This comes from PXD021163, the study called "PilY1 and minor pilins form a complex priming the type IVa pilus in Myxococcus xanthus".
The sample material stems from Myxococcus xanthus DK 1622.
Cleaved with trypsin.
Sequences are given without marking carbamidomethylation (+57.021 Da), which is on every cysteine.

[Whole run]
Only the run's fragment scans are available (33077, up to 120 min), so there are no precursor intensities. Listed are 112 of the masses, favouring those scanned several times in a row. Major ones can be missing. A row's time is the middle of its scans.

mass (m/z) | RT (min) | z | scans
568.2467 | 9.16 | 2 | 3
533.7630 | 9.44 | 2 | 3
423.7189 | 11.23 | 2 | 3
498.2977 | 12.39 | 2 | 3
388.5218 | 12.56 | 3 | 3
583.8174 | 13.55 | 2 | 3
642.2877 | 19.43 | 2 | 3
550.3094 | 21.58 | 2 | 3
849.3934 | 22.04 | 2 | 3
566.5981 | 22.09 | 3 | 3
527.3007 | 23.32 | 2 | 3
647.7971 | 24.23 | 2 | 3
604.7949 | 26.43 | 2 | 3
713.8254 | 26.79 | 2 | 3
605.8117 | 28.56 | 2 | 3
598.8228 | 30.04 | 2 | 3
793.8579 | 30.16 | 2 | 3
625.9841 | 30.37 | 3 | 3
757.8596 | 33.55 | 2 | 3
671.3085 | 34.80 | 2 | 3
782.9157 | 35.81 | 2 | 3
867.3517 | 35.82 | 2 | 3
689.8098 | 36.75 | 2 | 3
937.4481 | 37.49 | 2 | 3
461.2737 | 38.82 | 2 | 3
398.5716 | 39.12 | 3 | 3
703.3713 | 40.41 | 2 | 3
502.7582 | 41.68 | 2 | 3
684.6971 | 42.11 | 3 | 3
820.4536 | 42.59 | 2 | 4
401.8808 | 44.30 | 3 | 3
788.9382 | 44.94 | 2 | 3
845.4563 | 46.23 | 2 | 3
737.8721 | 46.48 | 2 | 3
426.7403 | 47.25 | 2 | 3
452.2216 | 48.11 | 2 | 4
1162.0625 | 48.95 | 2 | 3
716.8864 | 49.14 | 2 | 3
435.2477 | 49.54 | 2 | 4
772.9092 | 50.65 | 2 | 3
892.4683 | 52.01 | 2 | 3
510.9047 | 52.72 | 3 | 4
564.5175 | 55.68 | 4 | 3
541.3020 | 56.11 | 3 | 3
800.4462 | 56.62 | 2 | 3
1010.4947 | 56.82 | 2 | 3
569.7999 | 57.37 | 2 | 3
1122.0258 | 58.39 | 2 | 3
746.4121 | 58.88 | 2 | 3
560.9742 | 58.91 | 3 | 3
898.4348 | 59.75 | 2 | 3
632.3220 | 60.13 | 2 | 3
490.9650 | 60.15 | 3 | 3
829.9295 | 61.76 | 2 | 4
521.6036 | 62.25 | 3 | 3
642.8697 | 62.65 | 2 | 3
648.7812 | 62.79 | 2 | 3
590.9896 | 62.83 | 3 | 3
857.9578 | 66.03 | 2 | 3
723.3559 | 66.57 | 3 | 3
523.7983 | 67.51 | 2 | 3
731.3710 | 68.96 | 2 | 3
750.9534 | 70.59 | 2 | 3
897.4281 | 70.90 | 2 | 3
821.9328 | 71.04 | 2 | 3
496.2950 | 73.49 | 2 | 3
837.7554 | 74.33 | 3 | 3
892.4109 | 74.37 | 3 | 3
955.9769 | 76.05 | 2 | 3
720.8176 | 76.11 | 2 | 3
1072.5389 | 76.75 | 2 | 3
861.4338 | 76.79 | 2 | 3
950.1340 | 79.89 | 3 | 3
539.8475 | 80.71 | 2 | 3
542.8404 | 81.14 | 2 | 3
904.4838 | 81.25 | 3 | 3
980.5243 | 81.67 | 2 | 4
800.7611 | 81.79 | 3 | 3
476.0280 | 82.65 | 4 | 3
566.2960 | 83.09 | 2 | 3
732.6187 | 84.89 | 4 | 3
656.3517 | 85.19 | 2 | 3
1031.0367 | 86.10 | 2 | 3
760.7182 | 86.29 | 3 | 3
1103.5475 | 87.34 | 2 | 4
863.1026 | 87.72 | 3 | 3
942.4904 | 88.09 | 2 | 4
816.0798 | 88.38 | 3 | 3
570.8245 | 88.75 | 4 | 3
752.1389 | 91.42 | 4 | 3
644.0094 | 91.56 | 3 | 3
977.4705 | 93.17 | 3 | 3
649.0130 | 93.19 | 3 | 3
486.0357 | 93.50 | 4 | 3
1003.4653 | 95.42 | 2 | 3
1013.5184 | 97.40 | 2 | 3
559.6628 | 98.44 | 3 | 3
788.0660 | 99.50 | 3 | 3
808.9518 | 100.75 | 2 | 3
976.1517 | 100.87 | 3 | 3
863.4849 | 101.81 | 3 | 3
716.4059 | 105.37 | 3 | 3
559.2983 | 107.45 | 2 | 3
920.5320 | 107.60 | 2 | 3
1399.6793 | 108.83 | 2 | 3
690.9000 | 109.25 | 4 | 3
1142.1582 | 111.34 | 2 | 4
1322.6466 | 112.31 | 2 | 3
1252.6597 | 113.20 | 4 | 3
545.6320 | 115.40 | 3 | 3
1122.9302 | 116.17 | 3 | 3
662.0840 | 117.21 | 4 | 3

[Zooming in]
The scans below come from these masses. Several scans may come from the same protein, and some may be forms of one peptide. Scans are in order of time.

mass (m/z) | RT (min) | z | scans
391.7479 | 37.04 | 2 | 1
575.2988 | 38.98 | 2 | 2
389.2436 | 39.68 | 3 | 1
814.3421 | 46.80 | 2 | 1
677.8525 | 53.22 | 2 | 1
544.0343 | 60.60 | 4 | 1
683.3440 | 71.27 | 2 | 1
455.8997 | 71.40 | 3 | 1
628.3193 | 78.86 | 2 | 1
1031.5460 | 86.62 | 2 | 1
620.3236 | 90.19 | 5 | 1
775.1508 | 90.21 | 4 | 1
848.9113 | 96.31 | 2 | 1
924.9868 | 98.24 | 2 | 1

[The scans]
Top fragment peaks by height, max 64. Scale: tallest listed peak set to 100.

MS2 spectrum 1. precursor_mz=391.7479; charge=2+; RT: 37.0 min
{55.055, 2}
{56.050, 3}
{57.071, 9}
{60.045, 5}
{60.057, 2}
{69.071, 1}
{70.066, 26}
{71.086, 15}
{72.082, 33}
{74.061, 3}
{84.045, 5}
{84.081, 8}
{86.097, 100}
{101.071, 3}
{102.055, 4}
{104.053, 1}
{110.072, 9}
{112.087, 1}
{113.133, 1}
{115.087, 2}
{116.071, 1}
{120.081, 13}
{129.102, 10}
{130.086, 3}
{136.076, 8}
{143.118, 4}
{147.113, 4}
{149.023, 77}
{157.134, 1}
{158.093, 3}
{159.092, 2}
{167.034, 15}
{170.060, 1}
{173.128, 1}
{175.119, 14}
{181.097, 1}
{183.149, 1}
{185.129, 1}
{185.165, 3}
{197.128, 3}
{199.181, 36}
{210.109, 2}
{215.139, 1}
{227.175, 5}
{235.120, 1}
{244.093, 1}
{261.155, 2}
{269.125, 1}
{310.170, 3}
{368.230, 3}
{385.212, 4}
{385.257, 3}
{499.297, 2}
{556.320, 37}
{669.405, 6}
Top hit: LIGNPIR (80%); else LIGNPLR (15%)
Source protein: UDP-N-acetylglucosamine--N-acetylmuramyl-(pentapeptide) pyrophosphoryl-undecaprenol N-acetylglucosamine transferase (murG, Q1D0T0)
Interpreted peaks for the leading candidate:
86.097 imm. L/I
556.320 y5
199.181 a2
70.066 imm. P
175.119 y1
669.405 y6
227.175 b2
385.257 y3
368.230 y3-NH3
158.093 y1-NH3
499.297 y4
269.125 int GNP
112.087 imm. R-NH3

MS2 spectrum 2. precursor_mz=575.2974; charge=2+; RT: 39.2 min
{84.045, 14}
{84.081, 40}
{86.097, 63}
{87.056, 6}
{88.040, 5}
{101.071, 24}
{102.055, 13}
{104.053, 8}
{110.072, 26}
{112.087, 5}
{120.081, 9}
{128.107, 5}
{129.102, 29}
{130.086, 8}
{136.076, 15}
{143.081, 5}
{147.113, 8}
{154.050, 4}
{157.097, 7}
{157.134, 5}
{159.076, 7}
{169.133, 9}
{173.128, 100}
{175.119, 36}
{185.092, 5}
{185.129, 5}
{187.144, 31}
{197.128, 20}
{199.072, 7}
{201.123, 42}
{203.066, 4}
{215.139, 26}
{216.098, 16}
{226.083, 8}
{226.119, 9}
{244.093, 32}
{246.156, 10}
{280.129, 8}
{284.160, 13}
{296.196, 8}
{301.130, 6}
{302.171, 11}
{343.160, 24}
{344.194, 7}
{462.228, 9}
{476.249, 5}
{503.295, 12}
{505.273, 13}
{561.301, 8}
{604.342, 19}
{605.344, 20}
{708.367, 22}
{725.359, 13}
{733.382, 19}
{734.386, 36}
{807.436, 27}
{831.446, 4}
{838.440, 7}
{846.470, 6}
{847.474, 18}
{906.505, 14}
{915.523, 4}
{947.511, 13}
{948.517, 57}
Top hit: NEVVFVGTER (99%)
Source protein: UDP-N-acetylglucosamine--N-acetylmuramyl-(pentapeptide) pyrophosphoryl-undecaprenol N-acetylglucosamine transferase (murG, Q1D0T0)
Interpreted peaks:
175.119 y1
244.093 b2
807.436 y7
343.160 b3
708.367 y6
216.098 a2
84.045 imm. E-H2O
906.505 y8
102.055 imm. E
120.081 imm. F
462.228 y4
561.301 y5
226.083 b2-H2O
87.056 a1
112.087 imm. R-NH3
Probably mixed in: TVTLEVSSGVR (2+, m/z 574.32): b2 201.123, b3 302.171, y5 505.273, y6 604.342, y7 733.382, y8 846.470, y9 947.511

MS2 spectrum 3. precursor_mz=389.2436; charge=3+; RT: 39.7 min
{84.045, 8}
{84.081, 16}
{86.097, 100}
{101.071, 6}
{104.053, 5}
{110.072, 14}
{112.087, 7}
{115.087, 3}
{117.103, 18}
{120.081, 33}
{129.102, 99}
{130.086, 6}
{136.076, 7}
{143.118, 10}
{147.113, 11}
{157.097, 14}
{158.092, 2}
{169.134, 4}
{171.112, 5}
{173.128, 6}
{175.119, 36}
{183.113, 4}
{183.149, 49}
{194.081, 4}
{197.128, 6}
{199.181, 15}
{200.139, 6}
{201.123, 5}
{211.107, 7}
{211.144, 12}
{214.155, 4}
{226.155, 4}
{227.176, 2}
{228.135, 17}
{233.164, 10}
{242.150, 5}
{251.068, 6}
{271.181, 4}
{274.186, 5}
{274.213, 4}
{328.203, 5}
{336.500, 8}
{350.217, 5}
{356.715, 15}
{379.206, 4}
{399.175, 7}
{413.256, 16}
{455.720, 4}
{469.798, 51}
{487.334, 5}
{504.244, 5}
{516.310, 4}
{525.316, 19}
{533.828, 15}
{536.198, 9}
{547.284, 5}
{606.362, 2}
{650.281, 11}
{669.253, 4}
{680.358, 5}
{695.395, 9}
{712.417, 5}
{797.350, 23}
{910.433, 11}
Top hit: VQLIGNPIRR (99%)
Source protein: UDP-N-acetylglucosamine--N-acetylmuramyl-(pentapeptide) pyrophosphoryl-undecaprenol N-acetylglucosamine transferase (murG, Q1D0T0)
Interpreted peaks:
86.097 imm. L/I
469.798 y8^2+
175.119 y1
525.316 y9-NH3^2+
228.135 b2
413.256 y7^2+
533.828 y9^2+
356.715 y6^2+
695.395 y6-NH3
84.045 imm. Q-NH3
211.107 b2-NH3
112.087 imm. R-NH3
200.139 a2
101.071 imm. Q
712.417 y6
328.203 y5^2+
271.181 y4^2+
158.092 y1-NH3

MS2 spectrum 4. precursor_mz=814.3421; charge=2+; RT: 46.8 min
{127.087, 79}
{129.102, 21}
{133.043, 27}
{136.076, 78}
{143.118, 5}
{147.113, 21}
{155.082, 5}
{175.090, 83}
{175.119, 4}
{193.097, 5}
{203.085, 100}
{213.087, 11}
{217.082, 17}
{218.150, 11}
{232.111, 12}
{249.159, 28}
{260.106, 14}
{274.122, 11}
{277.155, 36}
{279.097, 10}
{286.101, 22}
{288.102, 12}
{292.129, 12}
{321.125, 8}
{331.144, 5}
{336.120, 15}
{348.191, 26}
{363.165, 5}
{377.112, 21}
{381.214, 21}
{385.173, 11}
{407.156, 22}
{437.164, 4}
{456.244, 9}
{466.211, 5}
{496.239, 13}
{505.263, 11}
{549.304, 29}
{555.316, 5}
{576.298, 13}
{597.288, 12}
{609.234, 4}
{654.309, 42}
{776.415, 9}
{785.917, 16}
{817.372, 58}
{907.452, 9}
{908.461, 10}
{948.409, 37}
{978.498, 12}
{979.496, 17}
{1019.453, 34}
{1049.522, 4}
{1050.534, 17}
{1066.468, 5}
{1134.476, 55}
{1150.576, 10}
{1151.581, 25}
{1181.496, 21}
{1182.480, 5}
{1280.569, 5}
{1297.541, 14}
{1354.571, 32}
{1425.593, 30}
Top hit: AMAGYDAMYGTDYAK (99%)
Source protein: Uncharacterized AAA domain-containing protein ycf46 (MXAN_5695, Q1D0J0)
Interpreted peaks:
203.085 b2
175.090 a2
136.076 imm. Y
817.372 y7
1134.476 y10
654.309 y6
948.409 y8
1019.453 y9
1354.571 y12
1425.593 y13
407.156 int AGYD
129.102 y1-H2O
147.113 y1
381.214 y3
217.082 int TD
336.120 int GYD
260.106 int MAG
1297.541 y11
496.239 y4
292.129 int AGY
597.288 y5
218.150 y2
274.122 b3
279.097 int YD
331.144 b4
437.164 int YGTD
609.234 b6

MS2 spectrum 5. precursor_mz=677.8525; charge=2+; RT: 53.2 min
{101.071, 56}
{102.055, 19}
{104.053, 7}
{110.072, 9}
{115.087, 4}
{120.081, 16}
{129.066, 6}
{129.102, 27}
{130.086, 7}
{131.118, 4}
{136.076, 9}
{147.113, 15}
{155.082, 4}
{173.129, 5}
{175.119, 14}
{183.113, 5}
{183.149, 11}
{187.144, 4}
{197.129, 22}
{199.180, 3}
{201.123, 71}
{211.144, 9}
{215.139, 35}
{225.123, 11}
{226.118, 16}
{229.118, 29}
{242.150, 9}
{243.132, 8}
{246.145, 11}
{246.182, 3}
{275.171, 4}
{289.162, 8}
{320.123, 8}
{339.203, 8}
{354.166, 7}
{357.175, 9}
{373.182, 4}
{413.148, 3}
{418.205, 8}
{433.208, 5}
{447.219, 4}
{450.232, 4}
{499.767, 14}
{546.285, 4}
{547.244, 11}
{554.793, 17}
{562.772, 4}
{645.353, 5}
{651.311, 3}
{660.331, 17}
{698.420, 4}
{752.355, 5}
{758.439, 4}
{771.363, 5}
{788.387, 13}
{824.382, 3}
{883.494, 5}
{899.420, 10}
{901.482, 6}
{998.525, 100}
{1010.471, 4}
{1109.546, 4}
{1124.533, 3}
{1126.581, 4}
Top hit: DLQPLQLEEGGR (99%)
Source protein: Uncharacterized AAA domain-containing protein ycf46 (MXAN_5695, Q1D0J0)
Interpreted peaks:
998.525 y9
201.123 a2
101.071 imm. Q
215.139 int LE-CO
229.118 b2
102.055 imm. E
554.793 y10-H2O^2+
660.331 y6
226.118 int QP
499.767 y9^2+
175.119 y1
788.387 y7
183.149 int PL-CO
225.123 int LE-H2O
547.244 y5
357.175 b3
242.150 int LQ
211.144 int PL
289.162 y3
339.203 int LQP
418.205 y4
243.132 int LE
901.482 y8
771.363 y7-NH3
1126.581 y10
Probably mixed in: ETPQFTEAFER (2+, m/z 677.82): y5 651.311, y6 752.355, y7 899.420, y9 1124.533

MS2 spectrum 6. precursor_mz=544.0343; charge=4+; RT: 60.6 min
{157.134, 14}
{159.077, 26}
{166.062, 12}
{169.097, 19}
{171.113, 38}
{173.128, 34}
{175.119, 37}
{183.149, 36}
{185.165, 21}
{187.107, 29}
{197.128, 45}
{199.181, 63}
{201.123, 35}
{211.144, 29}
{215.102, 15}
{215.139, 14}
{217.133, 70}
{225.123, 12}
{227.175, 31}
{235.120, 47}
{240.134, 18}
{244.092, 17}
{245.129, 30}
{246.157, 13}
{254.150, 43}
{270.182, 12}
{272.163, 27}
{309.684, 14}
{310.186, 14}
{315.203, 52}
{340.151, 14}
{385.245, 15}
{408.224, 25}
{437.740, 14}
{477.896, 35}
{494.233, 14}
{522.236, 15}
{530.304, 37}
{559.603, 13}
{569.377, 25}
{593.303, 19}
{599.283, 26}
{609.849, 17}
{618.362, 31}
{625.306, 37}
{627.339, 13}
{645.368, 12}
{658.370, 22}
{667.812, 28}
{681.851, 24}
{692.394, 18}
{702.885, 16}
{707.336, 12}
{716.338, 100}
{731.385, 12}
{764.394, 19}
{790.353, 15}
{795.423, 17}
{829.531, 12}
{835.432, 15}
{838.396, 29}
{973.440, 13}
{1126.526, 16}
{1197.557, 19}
Top hit: ASILIPFPHATDDHQAVNAR (99%)
Source protein: UDP-N-acetylglucosamine--N-acetylmuramyl-(pentapeptide) pyrophosphoryl-undecaprenol N-acetylglucosamine transferase (murG, Q1D0T0)
Interpreted peaks:
716.338 y13^2+
254.150 b3-H2O
530.304 y5
175.119 y1
477.896 y13^3+
838.396 y15^2+
667.812 y12^2+
272.163 b3
159.077 b2
599.283 y11^2+
658.370 y6
1197.557 y11
795.423 y7
1126.526 y10
385.245 b4
246.157 y2
707.336 y13-H2O^2+

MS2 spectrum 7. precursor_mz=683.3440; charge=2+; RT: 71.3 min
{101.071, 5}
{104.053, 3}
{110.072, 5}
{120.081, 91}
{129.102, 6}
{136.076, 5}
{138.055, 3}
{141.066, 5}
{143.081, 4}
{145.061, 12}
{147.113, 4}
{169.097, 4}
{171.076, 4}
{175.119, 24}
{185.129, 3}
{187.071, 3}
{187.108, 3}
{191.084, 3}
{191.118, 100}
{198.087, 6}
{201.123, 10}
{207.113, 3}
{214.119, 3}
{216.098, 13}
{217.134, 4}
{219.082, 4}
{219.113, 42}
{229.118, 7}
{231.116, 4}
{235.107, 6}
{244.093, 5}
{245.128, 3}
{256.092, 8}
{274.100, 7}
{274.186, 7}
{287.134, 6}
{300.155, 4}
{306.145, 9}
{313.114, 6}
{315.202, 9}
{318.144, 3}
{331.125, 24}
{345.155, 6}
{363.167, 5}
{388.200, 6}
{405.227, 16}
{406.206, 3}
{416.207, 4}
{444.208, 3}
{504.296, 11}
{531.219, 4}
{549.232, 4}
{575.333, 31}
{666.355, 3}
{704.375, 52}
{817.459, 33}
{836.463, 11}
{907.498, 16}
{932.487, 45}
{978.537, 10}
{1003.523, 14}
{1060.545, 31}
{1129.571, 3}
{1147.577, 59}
Top hit: AFSGADIEAVMVR (99%)
Source protein: Uncharacterized AAA domain-containing protein ycf46 (MXAN_5695, Q1D0J0)
Interpreted peaks:
191.118 a2
120.081 imm. F
1147.577 y11
704.375 y6
932.487 y8
219.113 b2
817.459 y7
575.333 y5
1060.545 y10
175.119 y1
331.125 int SGAD
405.227 y3
1003.523 y9
216.098 int SGA
145.061 int SG
504.296 y4
201.123 int DI-CO
306.145 b3
229.118 int DI
274.186 y2
388.200 y3-NH3
345.155 b4-H2O
198.087 int SGA-H2O
235.107 int FS
244.093 int GAD
363.167 b4
549.232 b6
531.219 b6-H2O
231.116 int VM
300.155 int ADI
104.053 imm. M
1129.571 y11-H2O
187.071 int AD
207.113 int FS-CO
Probably mixed in: GTDLAAGLNYLTR (2+, m/z 682.86): y5 666.355, y7 836.463, y8 907.498, y9 978.537

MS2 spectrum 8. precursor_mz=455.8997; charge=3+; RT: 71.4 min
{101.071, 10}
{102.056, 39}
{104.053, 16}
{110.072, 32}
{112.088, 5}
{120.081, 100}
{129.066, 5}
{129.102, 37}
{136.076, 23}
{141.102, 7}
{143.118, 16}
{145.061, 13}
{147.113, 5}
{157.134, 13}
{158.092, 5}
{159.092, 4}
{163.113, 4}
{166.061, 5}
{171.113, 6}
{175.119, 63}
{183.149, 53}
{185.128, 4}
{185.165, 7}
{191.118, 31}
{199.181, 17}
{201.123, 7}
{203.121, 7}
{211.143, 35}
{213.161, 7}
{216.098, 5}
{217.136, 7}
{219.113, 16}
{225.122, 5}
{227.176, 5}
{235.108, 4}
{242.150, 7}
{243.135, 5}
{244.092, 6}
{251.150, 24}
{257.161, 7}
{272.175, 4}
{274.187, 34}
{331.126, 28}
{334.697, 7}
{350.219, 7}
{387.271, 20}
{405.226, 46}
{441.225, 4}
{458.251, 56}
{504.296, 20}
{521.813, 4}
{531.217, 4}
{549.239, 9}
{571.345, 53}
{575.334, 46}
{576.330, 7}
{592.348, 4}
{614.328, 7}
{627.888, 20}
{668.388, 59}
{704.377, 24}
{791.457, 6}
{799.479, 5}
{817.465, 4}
The same neutral mass as scan 7, at another charge and at about the same time. Shared peaks include that scan's b2, y1, y2, y3, y4, y5, y6 and y7.
Top hit: AFSGADIEAVMVR (99%)
Source protein: Uncharacterized AAA domain-containing protein ycf46 (MXAN_5695, Q1D0J0)
Interpreted peaks:
120.081 imm. F
175.119 y1
405.226 y3
575.334 y5
102.056 imm. E
274.187 y2
191.118 a2
331.126 int SGAD
704.377 y6
504.296 y4
104.053 imm. M
219.113 b2
257.161 y2-NH3
244.092 int GAD
216.098 int SGA
158.092 y1-NH3
112.088 imm. R-NH3
817.465 y7
531.217 b6-H2O

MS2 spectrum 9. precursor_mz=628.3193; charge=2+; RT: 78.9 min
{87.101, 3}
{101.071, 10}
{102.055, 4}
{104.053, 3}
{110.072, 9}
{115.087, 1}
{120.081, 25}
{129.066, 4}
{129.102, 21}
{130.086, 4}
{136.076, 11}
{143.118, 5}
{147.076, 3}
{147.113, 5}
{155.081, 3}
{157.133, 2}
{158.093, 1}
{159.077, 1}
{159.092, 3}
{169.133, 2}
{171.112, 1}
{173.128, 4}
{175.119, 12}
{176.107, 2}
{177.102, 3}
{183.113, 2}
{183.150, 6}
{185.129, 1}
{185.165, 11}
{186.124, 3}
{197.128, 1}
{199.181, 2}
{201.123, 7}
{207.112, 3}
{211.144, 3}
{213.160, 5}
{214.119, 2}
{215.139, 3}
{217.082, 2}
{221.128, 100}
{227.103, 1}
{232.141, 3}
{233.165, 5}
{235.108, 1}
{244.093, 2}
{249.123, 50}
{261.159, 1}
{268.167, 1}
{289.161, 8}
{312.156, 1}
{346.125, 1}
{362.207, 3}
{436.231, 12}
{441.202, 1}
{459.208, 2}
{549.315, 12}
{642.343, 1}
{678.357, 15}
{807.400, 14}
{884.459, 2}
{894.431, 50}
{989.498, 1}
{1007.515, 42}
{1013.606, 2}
Top hit: TFLSEELFGGR (99%)
Source protein: Uncharacterized AAA domain-containing protein ycf46 (MXAN_5695, Q1D0J0)
Interpreted peaks:
221.128 a2
249.123 b2
894.431 y8
1007.515 y9
120.081 imm. F
678.357 y6
807.400 y7
175.119 y1
436.231 y4
549.315 y5
289.161 y3
201.123 int LS
233.165 int FL-CO
102.055 imm. E
173.128 int LS-CO
232.141 y2
362.207 b3
183.113 int LS-H2O
459.208 int LSEE
217.082 int SE
989.498 y9-H2O
261.159 int FL
346.125 int SEE
158.093 y1-NH3

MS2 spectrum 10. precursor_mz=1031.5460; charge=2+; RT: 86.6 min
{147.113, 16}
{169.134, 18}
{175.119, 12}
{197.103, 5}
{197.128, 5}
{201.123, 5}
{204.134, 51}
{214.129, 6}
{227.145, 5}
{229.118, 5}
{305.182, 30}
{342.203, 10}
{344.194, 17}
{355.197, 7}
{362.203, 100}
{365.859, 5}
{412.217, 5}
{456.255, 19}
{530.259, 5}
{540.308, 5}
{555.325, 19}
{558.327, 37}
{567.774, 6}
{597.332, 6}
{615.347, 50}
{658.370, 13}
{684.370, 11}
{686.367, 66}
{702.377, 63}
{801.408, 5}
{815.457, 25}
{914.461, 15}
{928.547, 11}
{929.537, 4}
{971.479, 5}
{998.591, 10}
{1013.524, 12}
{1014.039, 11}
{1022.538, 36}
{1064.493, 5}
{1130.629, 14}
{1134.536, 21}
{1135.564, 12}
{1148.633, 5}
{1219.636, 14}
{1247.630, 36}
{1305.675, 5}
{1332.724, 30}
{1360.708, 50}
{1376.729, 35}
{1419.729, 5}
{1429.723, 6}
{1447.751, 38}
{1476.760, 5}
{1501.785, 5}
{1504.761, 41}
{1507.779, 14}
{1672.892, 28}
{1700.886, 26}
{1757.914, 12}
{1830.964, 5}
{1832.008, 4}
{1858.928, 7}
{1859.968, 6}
Top hit: GRLEVMPMGYLLSGPVGTGK (99%)
Source protein: Uncharacterized AAA domain-containing protein ycf46 (MXAN_5695, Q1D0J0)
Interpreted peaks:
362.203 y4
686.367 b6
702.377 y8
204.134 y2
1360.708 b12
615.347 y7
1504.761 b14
1447.751 b13
558.327 y6
1247.630 b11
1022.538 prec-H2O^2+
1376.729 y14
305.182 y3
1332.724 a12
1672.892 a16
1700.886 b16
815.457 y9
1134.536 b10
456.255 b4
555.325 b5
169.134 int PV-CO
344.194 y4-H2O
147.113 y1
914.461 b8
1507.779 y15
1219.636 a11
1130.629 y12-H2O
658.370 a6
1757.914 b17
928.547 y10
684.370 y8-H2O
342.203 int LEV
355.197 int LSGP
567.774 b10^2+
1429.723 b13-H2O
597.332 y7-H2O
214.129 b2
201.123 int LS
801.408 b15^2+
1830.964 y18-H2O
1476.760 a14
971.479 b9
197.128 int PV
197.103 b2-NH3
1148.633 y12
412.217 int PVGTG
540.308 y6-H2O
229.118 int EV

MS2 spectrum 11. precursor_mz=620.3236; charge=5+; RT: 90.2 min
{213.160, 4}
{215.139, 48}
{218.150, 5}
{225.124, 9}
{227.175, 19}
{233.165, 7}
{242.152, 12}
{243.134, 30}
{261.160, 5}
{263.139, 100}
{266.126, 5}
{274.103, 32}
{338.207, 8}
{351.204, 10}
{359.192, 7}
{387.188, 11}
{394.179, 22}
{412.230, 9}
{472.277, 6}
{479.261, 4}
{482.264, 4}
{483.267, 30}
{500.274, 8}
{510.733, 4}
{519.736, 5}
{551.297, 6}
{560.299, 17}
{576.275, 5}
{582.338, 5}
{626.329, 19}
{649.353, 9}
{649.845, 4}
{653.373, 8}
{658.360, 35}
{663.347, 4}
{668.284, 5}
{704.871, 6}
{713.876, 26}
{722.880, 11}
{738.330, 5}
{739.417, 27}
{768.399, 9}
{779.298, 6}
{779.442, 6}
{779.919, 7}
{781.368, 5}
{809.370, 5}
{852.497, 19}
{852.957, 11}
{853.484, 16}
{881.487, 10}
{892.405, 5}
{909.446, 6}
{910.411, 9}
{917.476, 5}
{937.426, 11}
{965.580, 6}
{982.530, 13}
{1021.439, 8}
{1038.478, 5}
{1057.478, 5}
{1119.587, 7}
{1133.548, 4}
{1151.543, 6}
Top hit: EIIQAECHGLLEFIEPVHTLDAVAGHAK (99%)
Source protein: Uncharacterized AAA domain-containing protein ycf46 (MXAN_5695, Q1D0J0)
Interpreted peaks:
215.139 a2
658.360 y13^2+
483.267 y5
243.134 b2
713.876 y14-H2O^2+
227.175 int II
560.299 y11^2+
982.530 y10
242.152 int IQ
722.880 y14^2+
852.957 y16^2+
881.487 y9
649.353 y13-H2O^2+
768.399 y8
412.230 y4
225.124 b2-H2O
1021.439 b9-NH3
338.207 b3-H2O
653.373 y7
233.165 int FI-CO
1119.587 y11
1151.543 b10
551.297 y11-H2O^2+
917.476 y17^2+
582.338 y6
266.126 int AGH
218.150 y2
519.736 b9^2+
261.160 int FI
576.275 b10^2+
663.347 int PVHTLD
510.733 b9-H2O^2+
649.845 y13-NH3^2+
1133.548 b10-H2O

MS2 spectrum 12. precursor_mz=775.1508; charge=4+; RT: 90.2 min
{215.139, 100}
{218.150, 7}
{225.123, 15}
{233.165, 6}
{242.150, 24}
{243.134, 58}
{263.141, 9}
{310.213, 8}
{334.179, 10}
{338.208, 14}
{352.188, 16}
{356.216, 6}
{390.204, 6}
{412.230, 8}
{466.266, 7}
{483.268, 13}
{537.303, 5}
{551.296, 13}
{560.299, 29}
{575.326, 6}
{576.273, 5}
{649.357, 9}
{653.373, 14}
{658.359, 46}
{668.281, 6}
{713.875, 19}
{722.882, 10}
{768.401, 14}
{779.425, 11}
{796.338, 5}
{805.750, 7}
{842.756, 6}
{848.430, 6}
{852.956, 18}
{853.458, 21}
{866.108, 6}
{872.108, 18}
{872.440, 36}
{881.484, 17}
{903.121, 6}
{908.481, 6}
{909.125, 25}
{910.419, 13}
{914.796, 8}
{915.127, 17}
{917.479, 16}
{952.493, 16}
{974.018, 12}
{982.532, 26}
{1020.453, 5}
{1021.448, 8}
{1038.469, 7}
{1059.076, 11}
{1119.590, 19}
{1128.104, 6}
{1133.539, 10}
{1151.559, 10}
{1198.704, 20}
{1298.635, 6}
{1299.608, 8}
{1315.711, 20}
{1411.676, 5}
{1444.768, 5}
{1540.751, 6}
Same neutral mass as scan 11, at another charge and at about the same time. The peaks in common include scan 11's y9, y10, y11, y11^2+, y13^2+, y14^2+, y16^2+ and y17^2+.
Top hit: EIIQAECHGLLEFIEPVHTLDAVAGHAK (99%)
Source protein: Uncharacterized AAA domain-containing protein ycf46 (MXAN_5695, Q1D0J0)
Interpreted peaks:
215.139 a2
243.134 b2
658.359 y13^2+
872.440 b23^3+
560.299 y11^2+
982.532 y10
242.150 int IQ
853.458 y16^2+ isotope
1315.711 y13
713.875 y14-H2O^2+
1119.590 y11
872.108 y24^3+
852.956 y16^2+
881.484 y9
915.127 b25^3+
917.479 y17^2+
952.493 y26^3+
225.123 b2-H2O
653.373 y7
768.401 y8
338.208 b3-H2O
551.296 y11-H2O^2+
483.268 y5
974.018 y18^2+
1059.076 y20^2+
779.425 y15^2+
1151.559 b10
722.882 y14^2+
1133.539 b10-H2O
649.357 y13-H2O^2+
1021.448 b9-NH3
412.230 y4
914.796 y25^3+
1038.469 b9
218.150 y2
466.266 b4-H2O
390.204 int LEF
848.430 y23^3+
908.481 y17-H2O^2+
1540.751 b13
356.216 b3
537.303 b5-H2O
1020.453 b9-H2O
1444.768 y14

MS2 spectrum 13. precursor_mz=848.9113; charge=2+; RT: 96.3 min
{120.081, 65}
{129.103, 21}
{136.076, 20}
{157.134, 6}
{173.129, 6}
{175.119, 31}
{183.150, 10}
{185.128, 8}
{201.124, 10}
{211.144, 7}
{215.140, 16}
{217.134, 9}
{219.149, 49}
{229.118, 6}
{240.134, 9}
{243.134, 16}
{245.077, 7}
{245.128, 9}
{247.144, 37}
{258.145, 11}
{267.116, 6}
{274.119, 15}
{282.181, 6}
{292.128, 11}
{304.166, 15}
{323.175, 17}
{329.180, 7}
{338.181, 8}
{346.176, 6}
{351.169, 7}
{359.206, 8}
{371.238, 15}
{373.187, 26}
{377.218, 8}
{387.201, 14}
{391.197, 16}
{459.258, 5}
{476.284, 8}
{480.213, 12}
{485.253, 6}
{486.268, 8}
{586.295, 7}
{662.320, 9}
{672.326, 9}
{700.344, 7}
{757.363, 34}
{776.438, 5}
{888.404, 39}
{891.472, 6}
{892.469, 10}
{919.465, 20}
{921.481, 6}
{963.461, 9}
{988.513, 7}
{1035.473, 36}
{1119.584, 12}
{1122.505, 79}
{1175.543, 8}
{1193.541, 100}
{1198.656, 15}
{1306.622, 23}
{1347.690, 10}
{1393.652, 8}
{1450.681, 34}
Top hit: VFGSIASFMGNTFYR (99%)
Source protein: Uncharacterized AAA domain-containing protein ycf46 (MXAN_5695, Q1D0J0)
Interpreted peaks:
1193.541 y10
1122.505 y9
120.081 imm. F
219.149 a2
888.404 y7
247.144 b2
1035.473 y8
757.363 y6
1450.681 y13
175.119 y1
373.187 b4-H2O
1306.622 y11
136.076 imm. Y
391.197 b4
274.119 int FGS-H2O
304.166 b3
292.128 int FGS
258.145 int GSI
201.124 int SI
240.134 int GSI-H2O
486.268 b5-H2O
185.128 int IA
338.181 y2
1393.652 y12
700.344 y5
329.180 int GSIA
586.295 y4
173.129 int SI-CO
485.253 y3
157.134 int IA-CO

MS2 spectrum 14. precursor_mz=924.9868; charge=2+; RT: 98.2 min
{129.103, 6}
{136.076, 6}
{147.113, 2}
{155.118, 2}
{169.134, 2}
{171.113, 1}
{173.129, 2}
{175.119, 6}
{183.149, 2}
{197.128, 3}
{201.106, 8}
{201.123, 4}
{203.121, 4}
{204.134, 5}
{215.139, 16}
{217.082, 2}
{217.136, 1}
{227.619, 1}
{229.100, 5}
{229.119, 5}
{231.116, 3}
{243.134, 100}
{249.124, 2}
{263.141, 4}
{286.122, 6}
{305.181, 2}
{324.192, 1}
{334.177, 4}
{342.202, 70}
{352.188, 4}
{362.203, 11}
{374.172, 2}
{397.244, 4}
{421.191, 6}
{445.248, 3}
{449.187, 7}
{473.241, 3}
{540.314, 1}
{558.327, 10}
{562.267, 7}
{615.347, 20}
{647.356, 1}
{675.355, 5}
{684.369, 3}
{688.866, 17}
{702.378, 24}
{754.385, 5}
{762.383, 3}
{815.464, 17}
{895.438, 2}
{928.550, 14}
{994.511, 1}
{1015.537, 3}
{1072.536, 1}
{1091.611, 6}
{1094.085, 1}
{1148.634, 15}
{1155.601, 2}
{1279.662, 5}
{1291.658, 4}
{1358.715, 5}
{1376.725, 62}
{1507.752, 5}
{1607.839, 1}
Relative to scan 10, the neutral mass is about 213.12 Da lighter. Shared peaks include that scan's y6, y7, y8, y9, y10, y12, y14 and y15. Moved by the same mass: that scan's b4 to 243.134 (b2 here), b5 to 342.202 (b3 here), b6 to 473.241 (b4 here), b14 to 1291.658 (b12 here).
Top hit: LEVMPMGYLLSGPVGTGK (99%)
Source protein: Uncharacterized AAA domain-containing protein ycf46 (MXAN_5695, Q1D0J0)
Interpreted peaks:
243.134 b2
342.202 b3
1376.725 y14
702.378 y8
615.347 y7
815.464 y9
688.866 y14^2+
215.139 a2
1148.634 y12
928.550 y10
362.203 y4
558.327 y6
201.106 int MP-CO
449.187 int PMGY
562.267 int PMGYL
136.076 imm. Y
129.103 y1-H2O
286.122 int PMG
1091.611 y11
229.100 int MP
1279.662 y13
754.385 y15^2+
1507.752 y15
204.134 y2
675.355 int PMGYLL
1358.715 y14-H2O
229.119 int EV
201.123 int LS
334.177 int GYL
1291.658 b12
203.121 int VM-CO
197.128 int PV
473.241 b4
231.116 int VM
684.369 y8-H2O
445.248 a4
169.134 int PV-CO
147.113 y1
173.129 int LS-CO
305.181 y3
324.192 b3-H2O
540.314 y6-H2O

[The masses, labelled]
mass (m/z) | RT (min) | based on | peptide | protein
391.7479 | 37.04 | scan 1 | LIGNPIR (I or L uncertain) | murG
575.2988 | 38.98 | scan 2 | NEVVFVGTER | murG
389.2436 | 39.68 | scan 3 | VQLIGNPIRR | murG
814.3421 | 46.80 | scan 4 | AMAGYDAMYGTDYAK | Uncharacterized AAA domain-containing protein ycf46 (Q1D0J0)
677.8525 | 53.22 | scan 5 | DLQPLQLEEGGR | Uncharacterized AAA domain-containing protein ycf46 (Q1D0J0)
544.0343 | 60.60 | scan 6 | ASILIPFPHATDDHQAVNAR | murG
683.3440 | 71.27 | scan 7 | AFSGADIEAVMVR | Uncharacterized AAA domain-containing protein ycf46 (Q1D0J0)
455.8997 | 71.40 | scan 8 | AFSGADIEAVMVR | Uncharacterized AAA domain-containing protein ycf46 (Q1D0J0)
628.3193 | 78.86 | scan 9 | TFLSEELFGGR | Uncharacterized AAA domain-containing protein ycf46 (Q1D0J0)
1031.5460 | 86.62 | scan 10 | GRLEVMPMGYLLSGPVGTGK | Uncharacterized AAA domain-containing protein ycf46 (Q1D0J0)
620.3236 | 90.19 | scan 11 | EIIQAECHGLLEFIEPVHTLDAVAGHAK | Uncharacterized AAA domain-containing protein ycf46 (Q1D0J0)
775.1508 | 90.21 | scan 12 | EIIQAECHGLLEFIEPVHTLDAVAGHAK | Uncharacterized AAA domain-containing protein ycf46 (Q1D0J0)
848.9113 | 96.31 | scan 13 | VFGSIASFMGNTFYR | Uncharacterized AAA domain-containing protein ycf46 (Q1D0J0)
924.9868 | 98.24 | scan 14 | LEVMPMGYLLSGPVGTGK | Uncharacterized AAA domain-containing protein ycf46 (Q1D0J0)

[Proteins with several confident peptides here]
- Scans 1, 2, 3 and 6: 4 peptides of UDP-N-acetylglucosamine--N-acetylmuramyl-(pentapeptide) pyrophosphoryl-undecaprenol N-acetylglucosamine transferase (murG, Q1D0T0). These scans cover residues 32-41, 158-167 and 277-296 of its 383 residues.
- Scans 4, 5, 7, 8, 9, 10, 11, 12, 13 and 14: 8 peptides of Uncharacterized AAA domain-containing protein ycf46 (MXAN_5695, Q1D0J0). These scans cover residues 43-54, 61-71, 97-111, 278-305, 320-339, 411-425 and 496-508 of its 585 residues.